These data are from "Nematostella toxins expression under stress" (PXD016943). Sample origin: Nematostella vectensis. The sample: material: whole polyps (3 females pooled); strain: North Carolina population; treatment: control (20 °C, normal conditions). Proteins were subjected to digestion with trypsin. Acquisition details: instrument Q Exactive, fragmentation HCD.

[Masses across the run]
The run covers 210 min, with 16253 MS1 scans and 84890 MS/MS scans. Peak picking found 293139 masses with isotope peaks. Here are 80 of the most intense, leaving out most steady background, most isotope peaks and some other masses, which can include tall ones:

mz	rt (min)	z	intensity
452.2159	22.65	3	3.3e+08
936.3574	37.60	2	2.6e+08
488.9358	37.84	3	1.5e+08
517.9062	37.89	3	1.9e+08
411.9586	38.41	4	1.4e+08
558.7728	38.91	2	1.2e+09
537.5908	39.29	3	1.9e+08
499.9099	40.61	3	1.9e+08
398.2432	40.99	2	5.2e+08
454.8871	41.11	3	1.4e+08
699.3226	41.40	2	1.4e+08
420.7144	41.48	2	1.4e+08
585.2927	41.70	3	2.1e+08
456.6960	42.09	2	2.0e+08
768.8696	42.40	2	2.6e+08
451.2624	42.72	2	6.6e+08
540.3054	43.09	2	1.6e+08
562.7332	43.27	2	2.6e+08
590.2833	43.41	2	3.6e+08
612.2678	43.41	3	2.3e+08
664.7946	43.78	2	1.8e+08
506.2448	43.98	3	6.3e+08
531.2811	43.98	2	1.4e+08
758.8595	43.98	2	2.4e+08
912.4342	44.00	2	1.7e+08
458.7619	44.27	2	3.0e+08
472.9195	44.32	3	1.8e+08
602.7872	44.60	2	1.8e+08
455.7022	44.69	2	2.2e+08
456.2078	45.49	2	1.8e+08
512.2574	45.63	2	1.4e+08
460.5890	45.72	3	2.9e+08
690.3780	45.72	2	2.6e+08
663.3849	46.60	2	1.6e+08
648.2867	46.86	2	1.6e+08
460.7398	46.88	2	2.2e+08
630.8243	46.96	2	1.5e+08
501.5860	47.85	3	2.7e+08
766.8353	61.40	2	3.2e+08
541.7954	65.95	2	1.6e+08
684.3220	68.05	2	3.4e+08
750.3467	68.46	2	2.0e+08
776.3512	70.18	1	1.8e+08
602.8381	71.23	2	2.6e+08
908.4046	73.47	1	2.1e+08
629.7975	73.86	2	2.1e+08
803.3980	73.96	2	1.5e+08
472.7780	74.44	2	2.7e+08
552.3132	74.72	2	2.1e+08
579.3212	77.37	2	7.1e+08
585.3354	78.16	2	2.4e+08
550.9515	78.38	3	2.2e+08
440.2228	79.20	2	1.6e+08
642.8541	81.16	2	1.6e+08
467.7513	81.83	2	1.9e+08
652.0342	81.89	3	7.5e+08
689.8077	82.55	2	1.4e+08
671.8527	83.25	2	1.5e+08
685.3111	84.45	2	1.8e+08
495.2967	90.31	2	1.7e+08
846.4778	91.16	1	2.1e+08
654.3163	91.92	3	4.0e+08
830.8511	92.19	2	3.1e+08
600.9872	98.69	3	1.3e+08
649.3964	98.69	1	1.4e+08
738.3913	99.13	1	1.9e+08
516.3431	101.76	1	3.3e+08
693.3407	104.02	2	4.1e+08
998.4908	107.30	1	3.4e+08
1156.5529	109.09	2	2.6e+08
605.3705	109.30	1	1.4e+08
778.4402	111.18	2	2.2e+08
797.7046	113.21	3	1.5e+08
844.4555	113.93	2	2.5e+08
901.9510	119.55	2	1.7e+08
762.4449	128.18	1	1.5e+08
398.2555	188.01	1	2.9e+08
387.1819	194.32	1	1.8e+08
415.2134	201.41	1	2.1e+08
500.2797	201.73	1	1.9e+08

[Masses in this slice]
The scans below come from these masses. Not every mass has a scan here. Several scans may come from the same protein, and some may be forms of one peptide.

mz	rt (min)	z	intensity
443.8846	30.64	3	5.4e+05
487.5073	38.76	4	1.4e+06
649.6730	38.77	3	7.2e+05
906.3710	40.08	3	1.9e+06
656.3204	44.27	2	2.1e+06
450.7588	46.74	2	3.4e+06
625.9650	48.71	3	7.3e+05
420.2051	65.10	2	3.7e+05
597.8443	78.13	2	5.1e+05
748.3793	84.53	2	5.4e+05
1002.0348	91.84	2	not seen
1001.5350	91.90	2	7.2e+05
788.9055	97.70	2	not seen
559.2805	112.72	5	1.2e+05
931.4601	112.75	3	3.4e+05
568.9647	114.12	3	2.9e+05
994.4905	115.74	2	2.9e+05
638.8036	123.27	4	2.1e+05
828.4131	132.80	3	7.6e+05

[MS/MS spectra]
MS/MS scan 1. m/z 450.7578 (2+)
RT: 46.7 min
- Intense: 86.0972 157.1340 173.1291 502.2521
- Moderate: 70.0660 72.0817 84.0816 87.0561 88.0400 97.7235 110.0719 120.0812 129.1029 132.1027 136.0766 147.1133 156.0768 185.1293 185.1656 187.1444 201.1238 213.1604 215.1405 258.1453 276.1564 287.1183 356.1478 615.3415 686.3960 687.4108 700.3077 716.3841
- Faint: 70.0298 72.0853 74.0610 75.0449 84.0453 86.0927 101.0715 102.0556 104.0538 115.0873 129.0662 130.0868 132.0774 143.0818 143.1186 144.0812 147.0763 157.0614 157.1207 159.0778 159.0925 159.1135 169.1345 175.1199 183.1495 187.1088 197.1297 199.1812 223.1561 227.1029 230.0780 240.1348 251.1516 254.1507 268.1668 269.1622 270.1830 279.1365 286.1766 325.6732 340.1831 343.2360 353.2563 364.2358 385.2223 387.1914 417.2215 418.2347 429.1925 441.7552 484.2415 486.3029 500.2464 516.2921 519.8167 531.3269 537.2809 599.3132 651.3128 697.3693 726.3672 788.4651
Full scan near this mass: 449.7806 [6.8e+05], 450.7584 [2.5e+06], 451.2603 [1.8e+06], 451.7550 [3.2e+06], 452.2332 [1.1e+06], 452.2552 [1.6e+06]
Interpreted peaks: 147.1133 [y1]; 276.1564 [y2]; 502.2521 [y4]; 615.3415 [y5]; 716.3841 [y6]; 185.1293 [b2]; 286.1766 [b3]; 129.1029 [y1-H2O]; 130.0868 [y1-NH3]; 258.1453 [y2-H2O]; 387.1914 [y3-H2O]; 484.2415 [y4-H2O]; 268.1668 [b3-H2O]; 157.1340 [a2]; 441.7552 [precursor-H2O++]; 187.1444 [internal-IT-CO]; 197.1297 [internal-IT-H2O]; 215.1405 [internal-IT]; 227.1029 [internal-PE]; 356.1478 [internal-PEE]; 70.0660 [imm P]; 74.0610 [imm T]; 84.0453 [imm E-H2O]; 84.0816 [imm K-NH3]; 86.0972 [imm L/I]; 102.0556 [imm E]
Sequence: AITLPEEK
Confidence: 80%
Protein: Uncharacterized protein (NEMVEDRAFT_v1g243062, A7S5T7), if the peptide is right

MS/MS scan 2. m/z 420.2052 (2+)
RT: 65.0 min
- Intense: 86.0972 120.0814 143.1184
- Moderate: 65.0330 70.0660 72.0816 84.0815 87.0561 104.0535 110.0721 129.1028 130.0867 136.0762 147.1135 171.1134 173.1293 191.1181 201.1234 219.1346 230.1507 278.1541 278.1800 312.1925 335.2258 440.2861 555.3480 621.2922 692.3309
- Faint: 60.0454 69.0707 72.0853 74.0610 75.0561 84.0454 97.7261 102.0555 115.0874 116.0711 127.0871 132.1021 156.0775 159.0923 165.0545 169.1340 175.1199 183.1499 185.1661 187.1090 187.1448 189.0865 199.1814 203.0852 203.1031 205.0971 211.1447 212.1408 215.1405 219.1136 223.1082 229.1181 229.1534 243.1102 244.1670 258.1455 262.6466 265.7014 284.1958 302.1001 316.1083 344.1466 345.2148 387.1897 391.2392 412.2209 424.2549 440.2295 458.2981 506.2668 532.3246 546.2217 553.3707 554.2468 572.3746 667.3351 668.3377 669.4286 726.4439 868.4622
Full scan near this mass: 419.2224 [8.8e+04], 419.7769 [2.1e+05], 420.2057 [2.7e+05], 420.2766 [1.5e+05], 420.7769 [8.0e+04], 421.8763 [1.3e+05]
Interpreted peaks: 147.1135 [y1]; 278.1541 [y2]; 391.2392 [y3]; 506.2668 [y4]; 621.2922 [y5]; 692.3309 [y6]; 219.1136 [b2]; 129.1028 [y1-H2O]; 130.0867 [y1-NH3]; 191.1181 [a2]; 201.1234 [internal-DL-CO]; 229.1181 [internal-DL]; 302.1001 [internal-ADD]; 344.1466 [internal-DDL]; 84.0815 [imm K-NH3]; 86.0972 [imm L/I]; 104.0535 [imm M]; 120.0814 [imm F]
Sequence: FADDLMK
Confidence: 90%
Protein: Uncharacterized protein (NEMVEDRAFT_v1g243062, A7S5T7)

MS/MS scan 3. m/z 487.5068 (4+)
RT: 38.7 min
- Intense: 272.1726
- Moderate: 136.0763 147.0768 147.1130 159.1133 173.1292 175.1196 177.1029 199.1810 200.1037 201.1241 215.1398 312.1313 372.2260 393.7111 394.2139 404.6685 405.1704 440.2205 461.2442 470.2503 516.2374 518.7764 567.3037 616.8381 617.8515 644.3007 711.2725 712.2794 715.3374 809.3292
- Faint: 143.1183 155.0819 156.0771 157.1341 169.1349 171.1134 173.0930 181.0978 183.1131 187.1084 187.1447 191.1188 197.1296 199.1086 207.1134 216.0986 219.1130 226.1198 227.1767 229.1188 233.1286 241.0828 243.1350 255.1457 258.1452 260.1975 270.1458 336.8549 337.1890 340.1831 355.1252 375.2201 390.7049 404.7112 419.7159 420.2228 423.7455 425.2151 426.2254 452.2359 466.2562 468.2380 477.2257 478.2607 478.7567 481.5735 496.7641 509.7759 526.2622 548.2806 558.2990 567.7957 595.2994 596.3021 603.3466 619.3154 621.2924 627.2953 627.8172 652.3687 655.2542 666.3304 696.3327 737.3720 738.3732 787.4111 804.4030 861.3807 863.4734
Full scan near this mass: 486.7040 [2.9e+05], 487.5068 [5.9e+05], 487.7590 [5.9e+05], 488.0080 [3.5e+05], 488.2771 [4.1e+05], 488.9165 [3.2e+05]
Interpreted peaks: 175.1196 [y1]; 272.1726 [y2]; 516.2374 [y4]; 644.3007 [y5]; 715.3374 [y6]; 548.2806 [y10++]; 312.1313 [b3]; 425.2151 [b4]; 526.2622 [b5]; 470.2503 [b9++]; 518.7764 [b10++]; 567.3037 [b11++]; 616.8381 [b12++]; 255.1457 [y2-NH3]; 461.2442 [b9-H2O++]; 509.7759 [b10-H2O++]; 558.2990 [b11-H2O++]; 147.0768 [a2]
Sequence: SSHLTKPTSPPVAQEDPR
Confidence: 99%
Protein: Actin interacting protein 3-like C-terminal domain-containing protein (NEMVEDRAFT_v1g240865, A7RUX7)

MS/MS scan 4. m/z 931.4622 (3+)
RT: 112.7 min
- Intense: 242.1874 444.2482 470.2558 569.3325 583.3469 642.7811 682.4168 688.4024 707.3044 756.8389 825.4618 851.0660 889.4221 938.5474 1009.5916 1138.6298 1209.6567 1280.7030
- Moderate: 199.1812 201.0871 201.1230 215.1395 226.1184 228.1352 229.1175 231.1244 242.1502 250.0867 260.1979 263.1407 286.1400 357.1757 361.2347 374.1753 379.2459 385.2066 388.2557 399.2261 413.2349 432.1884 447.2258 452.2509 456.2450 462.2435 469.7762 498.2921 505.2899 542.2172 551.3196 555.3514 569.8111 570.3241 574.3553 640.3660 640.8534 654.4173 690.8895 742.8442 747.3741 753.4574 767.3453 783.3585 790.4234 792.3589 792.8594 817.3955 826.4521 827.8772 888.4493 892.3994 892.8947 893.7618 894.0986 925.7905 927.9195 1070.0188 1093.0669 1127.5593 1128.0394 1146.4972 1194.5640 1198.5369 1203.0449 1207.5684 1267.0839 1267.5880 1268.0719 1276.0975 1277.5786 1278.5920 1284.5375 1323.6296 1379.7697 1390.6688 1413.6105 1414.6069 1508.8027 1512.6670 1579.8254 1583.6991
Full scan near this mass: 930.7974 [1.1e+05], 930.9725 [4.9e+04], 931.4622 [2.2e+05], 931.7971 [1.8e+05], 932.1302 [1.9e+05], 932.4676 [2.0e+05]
Interpreted peaks: 260.1979 [y2]; 388.2557 [y4]; 574.3553 [y6]; 688.4024 [y7]; 825.4618 [y8]; 413.2349 [y8++]; 938.5474 [y9]; 469.7762 [y9++]; 1009.5916 [y10]; 505.2899 [y10++]; 1138.6298 [y11]; 569.8111 [y11++]; 1209.6567 [y12]; 1280.7030 [y13]; 640.8534 [y13++]; 1379.7697 [y14]; 1508.8027 [y15]; 790.4234 [y16++]; 1127.5593 [y22++]; 1207.5684 [y23++]; 1276.0975 [y24++]; 851.0660 [y24+++]; 893.7618 [y25+++]; 242.1874 [b2]; 379.2459 [b3]; 642.7811 [b11++]; 1413.6105 [b12]; 707.3044 [b12++]; 1512.6670 [b13]; 756.8389 [b13++]; 1583.6991 [b14]; 792.3589 [b14++]; 827.8772 [b15++]; 892.3994 [b16++]; 927.9195 [b17++]; 1203.0449 [b22++]; 1267.0839 [b24++]; 1323.6296 [b25++]; 1267.5880 [y24-NH3++]; 361.2347 [b3-H2O]; 783.3585 [b14-H2O++]; 1194.5640 [b22-NH3++]; 925.7905 [precursor-NH3+++]; 201.0871 [internal-AE]; 201.1230 [internal-SL]; 228.1352 [internal-VGA]; 229.1175 [internal-EV]; 242.1502 [internal-VAA]; 385.2066 [internal-AEAL]; 792.8594 [b14++ M+1]; 892.8947 [b16++ M+1]; 1414.6069 [b12 M+1]
Sequence: IKHC(+57.02)DDDESLAEVAAEALHNSVGALK
Confidence: 99%
Protein: Uncharacterized protein (NEMVEDRAFT_v1g243062, A7S5T7)

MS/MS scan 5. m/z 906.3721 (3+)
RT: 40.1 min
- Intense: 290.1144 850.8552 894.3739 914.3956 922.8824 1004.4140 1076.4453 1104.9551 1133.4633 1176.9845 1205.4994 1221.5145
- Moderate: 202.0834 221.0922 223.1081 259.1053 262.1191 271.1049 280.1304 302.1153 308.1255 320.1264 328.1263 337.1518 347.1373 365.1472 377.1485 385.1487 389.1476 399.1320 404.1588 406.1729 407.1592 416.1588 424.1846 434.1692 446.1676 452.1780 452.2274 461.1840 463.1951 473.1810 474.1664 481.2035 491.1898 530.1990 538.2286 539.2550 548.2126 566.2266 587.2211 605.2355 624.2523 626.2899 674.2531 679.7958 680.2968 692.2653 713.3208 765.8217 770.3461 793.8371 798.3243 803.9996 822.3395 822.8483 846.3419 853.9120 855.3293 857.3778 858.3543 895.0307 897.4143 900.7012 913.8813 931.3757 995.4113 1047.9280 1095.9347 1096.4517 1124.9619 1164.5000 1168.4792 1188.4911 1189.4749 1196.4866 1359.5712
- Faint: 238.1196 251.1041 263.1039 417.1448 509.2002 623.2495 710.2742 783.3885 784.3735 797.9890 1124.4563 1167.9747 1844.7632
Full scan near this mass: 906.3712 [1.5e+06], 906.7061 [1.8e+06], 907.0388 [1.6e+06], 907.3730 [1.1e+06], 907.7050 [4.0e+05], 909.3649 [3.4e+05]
Interpreted peaks: none
Sequence: not identified

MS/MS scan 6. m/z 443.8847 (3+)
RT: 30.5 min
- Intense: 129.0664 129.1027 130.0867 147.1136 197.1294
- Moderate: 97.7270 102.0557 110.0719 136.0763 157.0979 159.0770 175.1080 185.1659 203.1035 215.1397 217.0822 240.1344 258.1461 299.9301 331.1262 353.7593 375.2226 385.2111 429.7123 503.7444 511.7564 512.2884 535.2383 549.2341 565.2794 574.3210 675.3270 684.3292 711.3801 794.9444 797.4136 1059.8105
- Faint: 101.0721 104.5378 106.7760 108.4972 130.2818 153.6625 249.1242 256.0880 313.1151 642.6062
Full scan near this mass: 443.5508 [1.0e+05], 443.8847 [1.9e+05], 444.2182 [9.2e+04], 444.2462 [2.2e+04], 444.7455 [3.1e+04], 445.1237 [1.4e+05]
Interpreted peaks: 147.1136 [y1]; 375.2226 [y3]; 512.2884 [y4]; 684.3292 [y6]; 797.4136 [y7]; 203.1035 [b2]; 129.1027 [y1-H2O]; 130.0867 [y1-NH3]; 258.1461 [y2-H2O]; 175.1080 [a2]; 331.1262 [internal-GGTD]; 102.0557 [imm E]; 110.0719 [imm H]
Sequence: TTGGTDIGDHVEK
Confidence: 99%
Protein: Actin interacting protein 3-like C-terminal domain-containing protein (NEMVEDRAFT_v1g240865, A7RUX7)

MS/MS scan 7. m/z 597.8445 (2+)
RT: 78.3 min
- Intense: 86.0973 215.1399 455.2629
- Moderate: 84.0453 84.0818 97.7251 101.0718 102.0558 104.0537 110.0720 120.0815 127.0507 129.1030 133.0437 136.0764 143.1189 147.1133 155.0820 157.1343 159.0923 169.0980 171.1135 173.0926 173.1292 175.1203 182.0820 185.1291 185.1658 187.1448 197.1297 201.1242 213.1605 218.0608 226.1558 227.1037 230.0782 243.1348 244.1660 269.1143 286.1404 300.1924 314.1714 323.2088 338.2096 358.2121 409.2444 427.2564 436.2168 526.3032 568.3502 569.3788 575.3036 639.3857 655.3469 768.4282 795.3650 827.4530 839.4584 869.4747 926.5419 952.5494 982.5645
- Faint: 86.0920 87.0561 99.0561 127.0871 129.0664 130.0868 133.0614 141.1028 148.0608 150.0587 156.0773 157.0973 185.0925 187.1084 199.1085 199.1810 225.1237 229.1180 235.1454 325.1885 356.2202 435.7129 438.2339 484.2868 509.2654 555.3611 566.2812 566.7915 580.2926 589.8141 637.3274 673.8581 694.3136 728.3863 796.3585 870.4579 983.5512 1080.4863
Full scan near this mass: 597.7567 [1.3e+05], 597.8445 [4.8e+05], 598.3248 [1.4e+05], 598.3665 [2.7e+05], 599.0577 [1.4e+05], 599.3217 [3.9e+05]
Interpreted peaks: 133.0614 [y1]; 358.2121 [y3]; 455.2629 [y4]; 526.3032 [y5]; 655.3469 [y6]; 768.4282 [y7]; 839.4584 [y8]; 952.5494 [y9]; 243.1348 [b2]; 356.2202 [b3]; 427.2564 [b4]; 438.2339 [y4-NH3]; 637.3274 [y6-H2O]; 225.1237 [b2-H2O]; 338.2096 [b3-H2O]; 409.2444 [b4-H2O]; 102.0558 [a1]; 215.1399 [a2]; 314.1714 [internal-ALE]; 323.2088 [internal-PPK]; 84.0453 [imm E-H2O]; 84.0818 [imm K-NH3]; 86.0973 [imm L/I]; 87.0561 [imm N]
Sequence: EILALEAPPKN
Confidence: 99%
Protein: Uncharacterized protein (NEMVEDRAFT_v1g243062, A7S5T7)

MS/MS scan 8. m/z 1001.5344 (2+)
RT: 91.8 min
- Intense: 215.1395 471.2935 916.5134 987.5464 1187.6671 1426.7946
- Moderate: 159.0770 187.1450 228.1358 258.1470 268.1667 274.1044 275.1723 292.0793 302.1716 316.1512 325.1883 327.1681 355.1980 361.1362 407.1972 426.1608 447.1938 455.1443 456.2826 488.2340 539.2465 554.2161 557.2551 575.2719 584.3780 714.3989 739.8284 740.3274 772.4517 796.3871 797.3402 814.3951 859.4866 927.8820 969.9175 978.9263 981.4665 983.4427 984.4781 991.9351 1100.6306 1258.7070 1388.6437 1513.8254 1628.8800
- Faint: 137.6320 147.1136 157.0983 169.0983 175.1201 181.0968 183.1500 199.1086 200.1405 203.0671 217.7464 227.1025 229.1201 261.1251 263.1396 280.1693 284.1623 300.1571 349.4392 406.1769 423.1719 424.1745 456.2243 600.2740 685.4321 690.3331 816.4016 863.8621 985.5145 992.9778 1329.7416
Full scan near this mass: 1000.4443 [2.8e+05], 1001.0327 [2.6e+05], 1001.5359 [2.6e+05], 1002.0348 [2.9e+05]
Interpreted peaks: 147.1136 [y1]; 275.1723 [y3]; 471.2935 [y5]; 584.3780 [y6]; 685.4321 [y7]; 772.4517 [y8]; 859.4866 [y9]; 916.5134 [y10]; 987.5464 [y11]; 1100.6306 [y12]; 1187.6671 [y13]; 1258.7070 [y14]; 1329.7416 [y15]; 1426.7946 [y16]; 1513.8254 [y17]; 215.1395 [b2]; 302.1716 [b3]; 488.2340 [b5]; 575.2719 [b6]; 814.3951 [b9]; 200.1405 [y2-H2O]; 258.1470 [y3-NH3]; 284.1623 [b3-H2O]; 355.1980 [b4-H2O]; 557.2551 [b6-H2O]; 796.3871 [b9-H2O]; 187.1450 [a2]; 157.0983 [internal-VG]; 159.0770 [internal-SA]; 169.0983 [internal-PA]; 203.0671 [internal-DS]; 228.1358 [internal-VGA]; 274.1044 [internal-SAD]; 325.1883 [internal-PVGA]; 327.1681 [internal-SPAA]; 361.1362 [internal-SADS]
Sequence: TLSADSPAASLAGSSTLPVGAK at M+1
Confidence: 99%
Protein: Actin interacting protein 3-like C-terminal domain-containing protein (NEMVEDRAFT_v1g240865, A7RUX7)

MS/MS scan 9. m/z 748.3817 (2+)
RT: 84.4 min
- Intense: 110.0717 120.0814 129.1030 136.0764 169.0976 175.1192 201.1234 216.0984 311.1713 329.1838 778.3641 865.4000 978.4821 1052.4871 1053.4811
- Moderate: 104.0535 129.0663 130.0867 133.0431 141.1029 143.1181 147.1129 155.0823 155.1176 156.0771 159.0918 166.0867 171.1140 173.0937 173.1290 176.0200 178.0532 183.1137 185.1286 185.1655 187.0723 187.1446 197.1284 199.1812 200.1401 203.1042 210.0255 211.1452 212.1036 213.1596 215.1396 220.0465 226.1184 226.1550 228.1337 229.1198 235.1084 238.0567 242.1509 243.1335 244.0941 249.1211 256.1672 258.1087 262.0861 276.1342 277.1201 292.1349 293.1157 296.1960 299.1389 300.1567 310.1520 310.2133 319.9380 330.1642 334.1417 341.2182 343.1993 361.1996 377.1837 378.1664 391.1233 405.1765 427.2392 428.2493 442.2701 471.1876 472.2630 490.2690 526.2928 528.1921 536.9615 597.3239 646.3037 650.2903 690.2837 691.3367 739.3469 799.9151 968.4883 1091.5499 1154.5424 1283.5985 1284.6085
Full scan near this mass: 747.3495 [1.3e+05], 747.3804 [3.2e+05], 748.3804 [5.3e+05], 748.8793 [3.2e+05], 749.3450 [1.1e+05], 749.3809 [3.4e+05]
Interpreted peaks: 175.1192 [y1]; 691.3367 [y7]; 778.3641 [y8]; 865.4000 [y9]; 978.4821 [y10]; 129.0663 [b2]; 258.1087 [b3]; 405.1765 [b4]; 377.1837 [a4]; 334.1417 [internal-GEF]; 120.0814 [imm F]
Sequence: AGEFLLSSGSDGTVR
Confidence: 99%
Protein: Sperm-associated antigen 16 protein (NEMVEDRAFT_v1g192584, A7SR29)

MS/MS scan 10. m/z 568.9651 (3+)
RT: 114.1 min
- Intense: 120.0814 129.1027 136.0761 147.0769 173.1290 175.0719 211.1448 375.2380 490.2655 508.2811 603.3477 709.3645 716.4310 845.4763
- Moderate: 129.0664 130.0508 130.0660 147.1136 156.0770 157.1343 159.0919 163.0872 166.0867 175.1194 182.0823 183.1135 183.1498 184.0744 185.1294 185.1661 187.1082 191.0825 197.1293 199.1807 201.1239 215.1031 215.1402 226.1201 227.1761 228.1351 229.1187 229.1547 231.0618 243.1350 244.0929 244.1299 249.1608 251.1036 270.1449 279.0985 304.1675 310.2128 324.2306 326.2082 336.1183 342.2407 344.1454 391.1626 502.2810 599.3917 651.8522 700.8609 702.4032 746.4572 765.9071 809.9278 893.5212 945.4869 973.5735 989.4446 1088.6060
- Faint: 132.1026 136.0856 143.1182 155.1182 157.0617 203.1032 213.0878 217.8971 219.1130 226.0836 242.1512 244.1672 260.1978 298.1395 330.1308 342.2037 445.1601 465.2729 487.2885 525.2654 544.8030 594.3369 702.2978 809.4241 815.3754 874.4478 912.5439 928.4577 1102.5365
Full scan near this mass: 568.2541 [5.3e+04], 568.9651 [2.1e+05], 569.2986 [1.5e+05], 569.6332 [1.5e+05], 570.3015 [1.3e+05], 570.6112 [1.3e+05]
Interpreted peaks: 175.1194 [y1]; 375.2380 [y3]; 490.2655 [y4]; 603.3477 [y5]; 716.4310 [y6]; 845.4763 [y7]; 973.5735 [y8]; 487.2885 [y8++]; 1088.6060 [y9]; 544.8030 [y9++]; 594.3369 [y10++]; 651.8522 [y11++]; 709.3645 [y12++]; 765.9071 [y13++]; 809.4241 [y14++]; 175.0719 [b2]; 989.4446 [b9]; 1102.5365 [b10]; 157.0617 [b2-H2O]; 270.1449 [b3-H2O]; 147.0769 [a2]; 330.1308 [internal-DDV]; 342.2037 [internal-LLD]; 344.1454 [internal-LDD]; 445.1601 [internal-DDVD]
Sequence: SSLDDVDKELLDSIR
Confidence: 99%
Protein: Actin interacting protein 3-like C-terminal domain-containing protein (NEMVEDRAFT_v1g240865, A7RUX7)

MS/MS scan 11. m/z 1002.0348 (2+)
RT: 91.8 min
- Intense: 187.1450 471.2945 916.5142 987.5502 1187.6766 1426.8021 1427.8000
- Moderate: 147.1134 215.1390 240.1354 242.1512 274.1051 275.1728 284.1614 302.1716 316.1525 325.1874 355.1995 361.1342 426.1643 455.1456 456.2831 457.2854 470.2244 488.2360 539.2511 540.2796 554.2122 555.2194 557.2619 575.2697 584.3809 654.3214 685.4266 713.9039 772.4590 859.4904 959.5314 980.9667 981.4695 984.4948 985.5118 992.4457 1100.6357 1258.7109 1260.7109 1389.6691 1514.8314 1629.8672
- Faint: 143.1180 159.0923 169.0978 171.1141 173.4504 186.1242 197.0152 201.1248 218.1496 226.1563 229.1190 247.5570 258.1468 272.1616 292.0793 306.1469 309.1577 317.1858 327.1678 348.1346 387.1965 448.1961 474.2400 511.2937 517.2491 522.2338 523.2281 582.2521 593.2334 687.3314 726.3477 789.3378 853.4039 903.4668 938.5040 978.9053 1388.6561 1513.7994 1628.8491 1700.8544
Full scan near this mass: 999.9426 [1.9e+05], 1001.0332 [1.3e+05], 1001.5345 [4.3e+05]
Interpreted peaks: 147.1134 [y1]; 218.1496 [y2]; 275.1728 [y3]; 471.2945 [y5]; 584.3809 [y6]; 685.4266 [y7]; 772.4590 [y8]; 859.4904 [y9]; 916.5142 [y10]; 987.5502 [y11]; 1100.6357 [y12]; 1187.6766 [y13]; 1258.7109 [y14]; 1426.8021 [y16]; 713.9039 [y16++]; 1628.8491 [y18]; 215.1390 [b2]; 302.1716 [b3]; 488.2360 [b5]; 575.2697 [b6]; 201.1248 [y2-NH3]; 258.1468 [y3-NH3]; 284.1614 [b3-H2O]; 355.1995 [b4-H2O]; 470.2244 [b5-H2O]; 557.2619 [b6-H2O]; 654.3214 [b7-H2O]; 187.1450 [a2]; 169.0978 [internal-PA]; 240.1354 [internal-PAA]; 242.1512 [internal-LAG]; 272.1616 [internal-LSA]; 274.1051 [internal-SAD]; 325.1874 [internal-PVGA]; 327.1678 [internal-SPAA]; 361.1342 [internal-SADS]; 1427.8000 [y16 M+1]
Sequence: TLSADSPAASLAGSSTLPVGAK at M+2
Confidence: 99%
Protein: Actin interacting protein 3-like C-terminal domain-containing protein (NEMVEDRAFT_v1g240865, A7RUX7)

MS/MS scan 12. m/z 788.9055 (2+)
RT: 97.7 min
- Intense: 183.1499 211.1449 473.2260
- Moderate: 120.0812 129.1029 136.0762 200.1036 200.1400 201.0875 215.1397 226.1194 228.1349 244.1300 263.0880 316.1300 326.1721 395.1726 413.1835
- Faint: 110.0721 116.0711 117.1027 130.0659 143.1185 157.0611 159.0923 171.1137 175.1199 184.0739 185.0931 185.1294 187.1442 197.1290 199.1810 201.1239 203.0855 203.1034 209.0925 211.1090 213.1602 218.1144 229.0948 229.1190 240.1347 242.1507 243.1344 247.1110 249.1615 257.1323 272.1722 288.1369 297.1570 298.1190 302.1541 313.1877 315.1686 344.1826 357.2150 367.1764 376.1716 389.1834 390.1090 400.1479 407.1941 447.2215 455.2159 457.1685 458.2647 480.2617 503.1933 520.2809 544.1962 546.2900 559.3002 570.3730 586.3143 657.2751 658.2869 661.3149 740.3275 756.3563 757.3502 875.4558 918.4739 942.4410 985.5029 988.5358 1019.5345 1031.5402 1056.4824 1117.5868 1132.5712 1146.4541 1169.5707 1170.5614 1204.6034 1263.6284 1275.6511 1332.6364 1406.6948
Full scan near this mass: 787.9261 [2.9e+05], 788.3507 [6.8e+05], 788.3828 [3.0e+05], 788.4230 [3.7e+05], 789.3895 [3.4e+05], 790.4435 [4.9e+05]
Interpreted peaks: 447.2215 [y4]; 546.2900 [y5]; 875.4558 [y8]; 988.5358 [y9]; 1117.5868 [y10]; 559.3002 [y10++]; 1204.6034 [y11]; 1275.6511 [y12]; 1406.6948 [y13]; 171.1137 [b2]; 302.1541 [b3]; 129.1029 [y1-H2O]; 244.1300 [y2-H2O]; 143.1185 [a2]
Sequence: AVMASELDTIVQGDK
Confidence: 90%
Protein: Actin interacting protein 3-like C-terminal domain-containing protein (NEMVEDRAFT_v1g240865, A7RUX7)

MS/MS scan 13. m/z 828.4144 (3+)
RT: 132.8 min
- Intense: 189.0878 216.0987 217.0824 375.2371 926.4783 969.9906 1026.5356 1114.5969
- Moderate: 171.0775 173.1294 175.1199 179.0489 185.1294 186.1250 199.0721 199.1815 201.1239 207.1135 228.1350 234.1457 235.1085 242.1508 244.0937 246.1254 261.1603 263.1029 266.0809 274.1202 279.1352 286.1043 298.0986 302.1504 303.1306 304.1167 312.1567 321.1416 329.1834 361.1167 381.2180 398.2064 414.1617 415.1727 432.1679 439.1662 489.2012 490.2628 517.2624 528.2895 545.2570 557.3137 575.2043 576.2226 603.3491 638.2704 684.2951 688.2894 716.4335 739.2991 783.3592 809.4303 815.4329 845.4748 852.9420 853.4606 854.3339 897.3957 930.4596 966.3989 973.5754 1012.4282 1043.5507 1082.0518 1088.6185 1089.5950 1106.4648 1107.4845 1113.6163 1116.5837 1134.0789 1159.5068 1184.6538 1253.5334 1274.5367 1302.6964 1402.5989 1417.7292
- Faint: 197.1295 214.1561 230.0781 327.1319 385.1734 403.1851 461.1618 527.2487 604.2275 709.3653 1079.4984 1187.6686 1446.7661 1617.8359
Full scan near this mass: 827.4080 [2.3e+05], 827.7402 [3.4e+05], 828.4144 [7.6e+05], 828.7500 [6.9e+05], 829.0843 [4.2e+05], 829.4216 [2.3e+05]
Against scan 10, this peptide measures about 778.35 Da heavier. The peaks in common include scan 10's y3, y4, y5, y6, y7, y8, y12++ and y14++.
Interpreted peaks: 175.1199 [y1]; 375.2371 [y3]; 490.2628 [y4]; 603.3491 [y5]; 716.4335 [y6]; 845.4748 [y7]; 973.5754 [y8]; 1187.6686 [y10]; 1302.6964 [y11]; 1417.7292 [y12]; 709.3653 [y12++]; 1617.8359 [y14]; 809.4303 [y14++]; 852.9420 [y15++]; 926.4783 [y16++]; 969.9906 [y17++]; 1026.5356 [y18++]; 1134.0789 [y20++]; 217.0824 [b2]; 304.1167 [b3]; 432.1679 [b4]; 545.2570 [b5]; 1082.0518 [y19-NH3++]; 199.0721 [b2-H2O]; 286.1043 [b3-H2O]; 414.1617 [b4-H2O]; 527.2487 [b5-H2O]; 189.0878 [a2]; 517.2624 [a5]; 173.1294 [internal-LS-CO]; 201.1239 [internal-LS]; 207.1135 [internal-SF-CO]; 214.1561 [internal-QL-CO]; 216.0987 [internal-SQ]; 235.1085 [internal-SF]; 242.1508 [internal-QL]; 329.1834 [internal-SQL]; 403.1851 [internal-SSLD]
Sequence: SESQLSFSSLDDVDKELLDSIR
Confidence: 99%
Protein: Actin interacting protein 3-like C-terminal domain-containing protein (NEMVEDRAFT_v1g240865, A7RUX7)
Likely co-fragmented peptide: STGKPFEDDEFLAIDSSIFFSK [z=3] - 234.1457 [y2]; 381.2180 [y3]; 815.4329 [y7]; 930.4596 [y8]; 1043.5507 [y9]; 1106.4648 [b10]; 1253.5334 [b11]

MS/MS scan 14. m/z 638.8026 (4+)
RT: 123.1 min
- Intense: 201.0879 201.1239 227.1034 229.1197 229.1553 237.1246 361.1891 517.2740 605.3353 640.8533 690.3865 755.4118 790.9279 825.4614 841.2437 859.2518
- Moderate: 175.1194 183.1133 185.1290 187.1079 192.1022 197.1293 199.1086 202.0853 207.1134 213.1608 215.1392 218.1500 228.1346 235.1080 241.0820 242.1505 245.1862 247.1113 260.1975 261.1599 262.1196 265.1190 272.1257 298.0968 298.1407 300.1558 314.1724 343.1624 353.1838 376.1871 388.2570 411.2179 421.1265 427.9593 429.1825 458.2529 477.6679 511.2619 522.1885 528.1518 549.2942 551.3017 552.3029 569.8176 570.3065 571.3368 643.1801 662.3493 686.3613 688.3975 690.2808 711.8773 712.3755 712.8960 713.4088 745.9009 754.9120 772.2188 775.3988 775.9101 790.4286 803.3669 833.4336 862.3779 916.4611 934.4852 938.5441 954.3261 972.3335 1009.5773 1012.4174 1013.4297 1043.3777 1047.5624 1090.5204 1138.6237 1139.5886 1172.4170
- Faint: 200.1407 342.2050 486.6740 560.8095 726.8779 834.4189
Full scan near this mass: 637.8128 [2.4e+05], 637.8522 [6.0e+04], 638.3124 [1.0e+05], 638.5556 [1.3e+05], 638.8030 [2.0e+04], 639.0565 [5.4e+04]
Interpreted peaks: 260.1975 [y2]; 388.2570 [y4]; 688.3975 [y7]; 825.4614 [y8]; 938.5441 [y9]; 1009.5773 [y10]; 1138.6237 [y11]; 569.8176 [y11++]; 605.3353 [y12++]; 640.8533 [y13++]; 690.3865 [y14++]; 754.9120 [y15++]; 790.4286 [y16++]; 298.0968 [b2]; 528.1518 [b4]; 643.1801 [b5]; 772.2188 [b6]; 859.2518 [b7]; 972.3335 [b8]; 486.6740 [b8++]; 1043.3777 [b9]; 522.1885 [b9++]; 1172.4170 [b10]; 560.8095 [y11-H2O++]; 745.9009 [y15-H2O++]; 841.2437 [b7-H2O]; 421.1265 [b7-H2O++]; 954.3261 [b8-H2O]; 477.6679 [b8-H2O++]; 228.1346 [internal-VGA]; 242.1505 [internal-VAA]; 272.1257 [internal-AAE]; 300.1558 [internal-AEV]; 314.1724 [internal-LAE]; 343.1624 [internal-AAEA]; 755.4118 [y15++ M+1]; 790.9279 [y16++ M+1]
Sequence: HC(+57.02)DDDESLAEVAAEALHNSVGALK at M+1
Confidence: 99%
Protein: Uncharacterized protein (NEMVEDRAFT_v1g243062, A7S5T7)

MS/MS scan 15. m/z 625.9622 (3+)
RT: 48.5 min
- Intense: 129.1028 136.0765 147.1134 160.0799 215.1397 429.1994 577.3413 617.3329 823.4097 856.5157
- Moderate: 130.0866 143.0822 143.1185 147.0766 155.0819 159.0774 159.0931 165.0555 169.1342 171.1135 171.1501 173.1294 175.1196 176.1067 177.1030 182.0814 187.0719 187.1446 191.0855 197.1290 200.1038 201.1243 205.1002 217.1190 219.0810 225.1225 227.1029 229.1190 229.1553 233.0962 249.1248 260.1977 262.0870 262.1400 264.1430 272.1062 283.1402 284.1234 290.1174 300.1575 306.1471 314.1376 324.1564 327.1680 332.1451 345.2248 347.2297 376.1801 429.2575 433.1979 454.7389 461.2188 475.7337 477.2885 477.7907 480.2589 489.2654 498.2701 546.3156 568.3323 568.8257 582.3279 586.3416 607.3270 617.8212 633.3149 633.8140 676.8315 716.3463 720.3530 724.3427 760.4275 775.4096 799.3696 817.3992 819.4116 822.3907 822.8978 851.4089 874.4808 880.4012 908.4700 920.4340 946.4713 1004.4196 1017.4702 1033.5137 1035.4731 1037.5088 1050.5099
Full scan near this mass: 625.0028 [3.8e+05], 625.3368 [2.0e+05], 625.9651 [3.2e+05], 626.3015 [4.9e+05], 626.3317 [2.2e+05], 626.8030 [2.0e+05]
Interpreted peaks: 175.1196 [y1]; 617.3329 [y6]; 908.4700 [y9]; 454.7389 [y9++]; 1037.5088 [y10]; 633.3149 [y12++]; 676.8315 [y13++]; 720.3530 [y14++]; 822.3907 [y16++]; 233.0962 [b2]; 290.1174 [b3]; 272.1062 [b3-H2O]; 205.1002 [a2]; 633.8140 [y12++ M+1]; 822.8978 [y16++ M+1]
Sequence: MTGFSSEVEGPHGGTLNR
Confidence: 90%
Protein: Actin interacting protein 3-like C-terminal domain-containing protein (NEMVEDRAFT_v1g240865, A7RUX7)

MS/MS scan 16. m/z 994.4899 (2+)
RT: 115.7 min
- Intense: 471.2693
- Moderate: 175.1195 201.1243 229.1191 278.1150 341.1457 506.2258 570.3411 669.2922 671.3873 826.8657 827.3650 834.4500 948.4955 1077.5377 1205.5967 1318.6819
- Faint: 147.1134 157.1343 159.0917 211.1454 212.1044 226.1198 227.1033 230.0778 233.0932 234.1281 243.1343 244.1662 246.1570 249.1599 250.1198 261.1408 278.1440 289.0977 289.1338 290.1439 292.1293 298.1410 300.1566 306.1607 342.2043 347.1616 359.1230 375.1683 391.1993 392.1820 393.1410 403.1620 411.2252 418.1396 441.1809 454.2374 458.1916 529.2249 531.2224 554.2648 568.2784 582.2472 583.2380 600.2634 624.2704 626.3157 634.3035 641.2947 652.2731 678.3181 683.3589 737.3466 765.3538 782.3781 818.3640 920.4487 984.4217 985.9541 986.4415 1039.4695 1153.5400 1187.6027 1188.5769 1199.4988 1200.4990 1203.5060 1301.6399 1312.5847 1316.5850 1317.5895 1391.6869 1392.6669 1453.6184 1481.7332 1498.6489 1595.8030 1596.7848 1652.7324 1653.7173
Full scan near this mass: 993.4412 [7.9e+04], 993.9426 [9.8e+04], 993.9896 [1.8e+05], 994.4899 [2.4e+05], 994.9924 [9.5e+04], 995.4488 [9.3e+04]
Interpreted peaks: 175.1195 [y1]; 246.1570 [y2]; 471.2693 [y4]; 570.3411 [y5]; 671.3873 [y6]; 834.4500 [y7]; 948.4955 [y8]; 1077.5377 [y9]; 1205.5967 [y10]; 1318.6819 [y11]; 1481.7332 [y12]; 229.1191 [b2]; 392.1820 [b3]; 506.2258 [b4]; 669.2922 [b5]; 782.3781 [b6]; 1039.4695 [b8]; 1316.5850 [b10]; 1188.5769 [y10-NH3]; 765.3538 [b6-NH3]; 201.1243 [a2]; 641.2947 [a5]; 226.1198 [internal-PQ]; 250.1198 [internal-YN-CO]; 278.1150 [internal-YN]; 391.1993 [internal-LYN]; 441.1809 [internal-YNY]; 554.2648 [internal-LYNY]; 1317.5895 [b10 M+1]
Sequence: DLYNYLQENYTVPQAR at M+1
Confidence: 99%
Protein: Uncharacterized protein (NEMVEDRAFT_v1g243062, A7S5T7)

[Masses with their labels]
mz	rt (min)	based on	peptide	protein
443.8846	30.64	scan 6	TTGGTDIGDHVEK	Actin interacting protein 3-like C-terminal domain-containing protein (A7RUX7)
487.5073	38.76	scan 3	SSHLTKPTSPPVAQEDPR	Actin interacting protein 3-like C-terminal domain-containing protein (A7RUX7)
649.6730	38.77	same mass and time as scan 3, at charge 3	SSHLTKPTSPPVAQEDPR	Actin interacting protein 3-like C-terminal domain-containing protein (A7RUX7)
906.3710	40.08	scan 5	no label	-
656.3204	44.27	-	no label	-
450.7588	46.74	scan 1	AITLPEEK (uncertain)	Uncharacterized protein (A7S5T7), if the peptide is right
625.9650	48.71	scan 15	MTGFSSEVEGPHGGTLNR	Actin interacting protein 3-like C-terminal domain-containing protein (A7RUX7)
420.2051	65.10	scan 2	FADDLMK	Uncharacterized protein (A7S5T7)
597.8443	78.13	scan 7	EILALEAPPKN	Uncharacterized protein (A7S5T7)
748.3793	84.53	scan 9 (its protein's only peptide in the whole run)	AGEFLLSSGSDGTVR	Sperm-associated antigen 16 protein (A7SR29) (rests on one peptide)
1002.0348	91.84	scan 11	TLSADSPAASLAGSSTLPVGAK at M+2	Actin interacting protein 3-like C-terminal domain-containing protein (A7RUX7)
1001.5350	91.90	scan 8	TLSADSPAASLAGSSTLPVGAK at M+1	Actin interacting protein 3-like C-terminal domain-containing protein (A7RUX7)
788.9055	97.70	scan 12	AVMASELDTIVQGDK	Actin interacting protein 3-like C-terminal domain-containing protein (A7RUX7)
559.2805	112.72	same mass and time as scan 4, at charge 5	IKHC(+57.02)DDDESLAEVAAEALHNSVGALK	Uncharacterized protein (A7S5T7)
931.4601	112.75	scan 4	IKHC(+57.02)DDDESLAEVAAEALHNSVGALK	Uncharacterized protein (A7S5T7)
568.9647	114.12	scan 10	SSLDDVDKELLDSIR	Actin interacting protein 3-like C-terminal domain-containing protein (A7RUX7)
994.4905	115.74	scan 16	DLYNYLQENYTVPQAR at M+1	Uncharacterized protein (A7S5T7)
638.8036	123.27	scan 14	HC(+57.02)DDDESLAEVAAEALHNSVGALK at M+1	Uncharacterized protein (A7S5T7)
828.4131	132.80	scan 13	SESQLSFSSLDDVDKELLDSIR	Actin interacting protein 3-like C-terminal domain-containing protein (A7RUX7)

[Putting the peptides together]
- Scans 2, 4, 7, 14 and 16: 5 peptides of Uncharacterized protein (NEMVEDRAFT_v1g243062, A7S5T7). These scans cover residues 298-323, 406-421, 431-437 and 452-462 of its 462 residues. Scan 1 may belong here too.
- Scans 3, 6, 8, 10, 11, 12, 13 and 15: 7 peptides of Actin interacting protein 3-like C-terminal domain-containing protein (NEMVEDRAFT_v1g240865, A7RUX7). These scans cover residues 79-91, 94-111, 475-496, 690-704 and 714-753 of its 771 residues.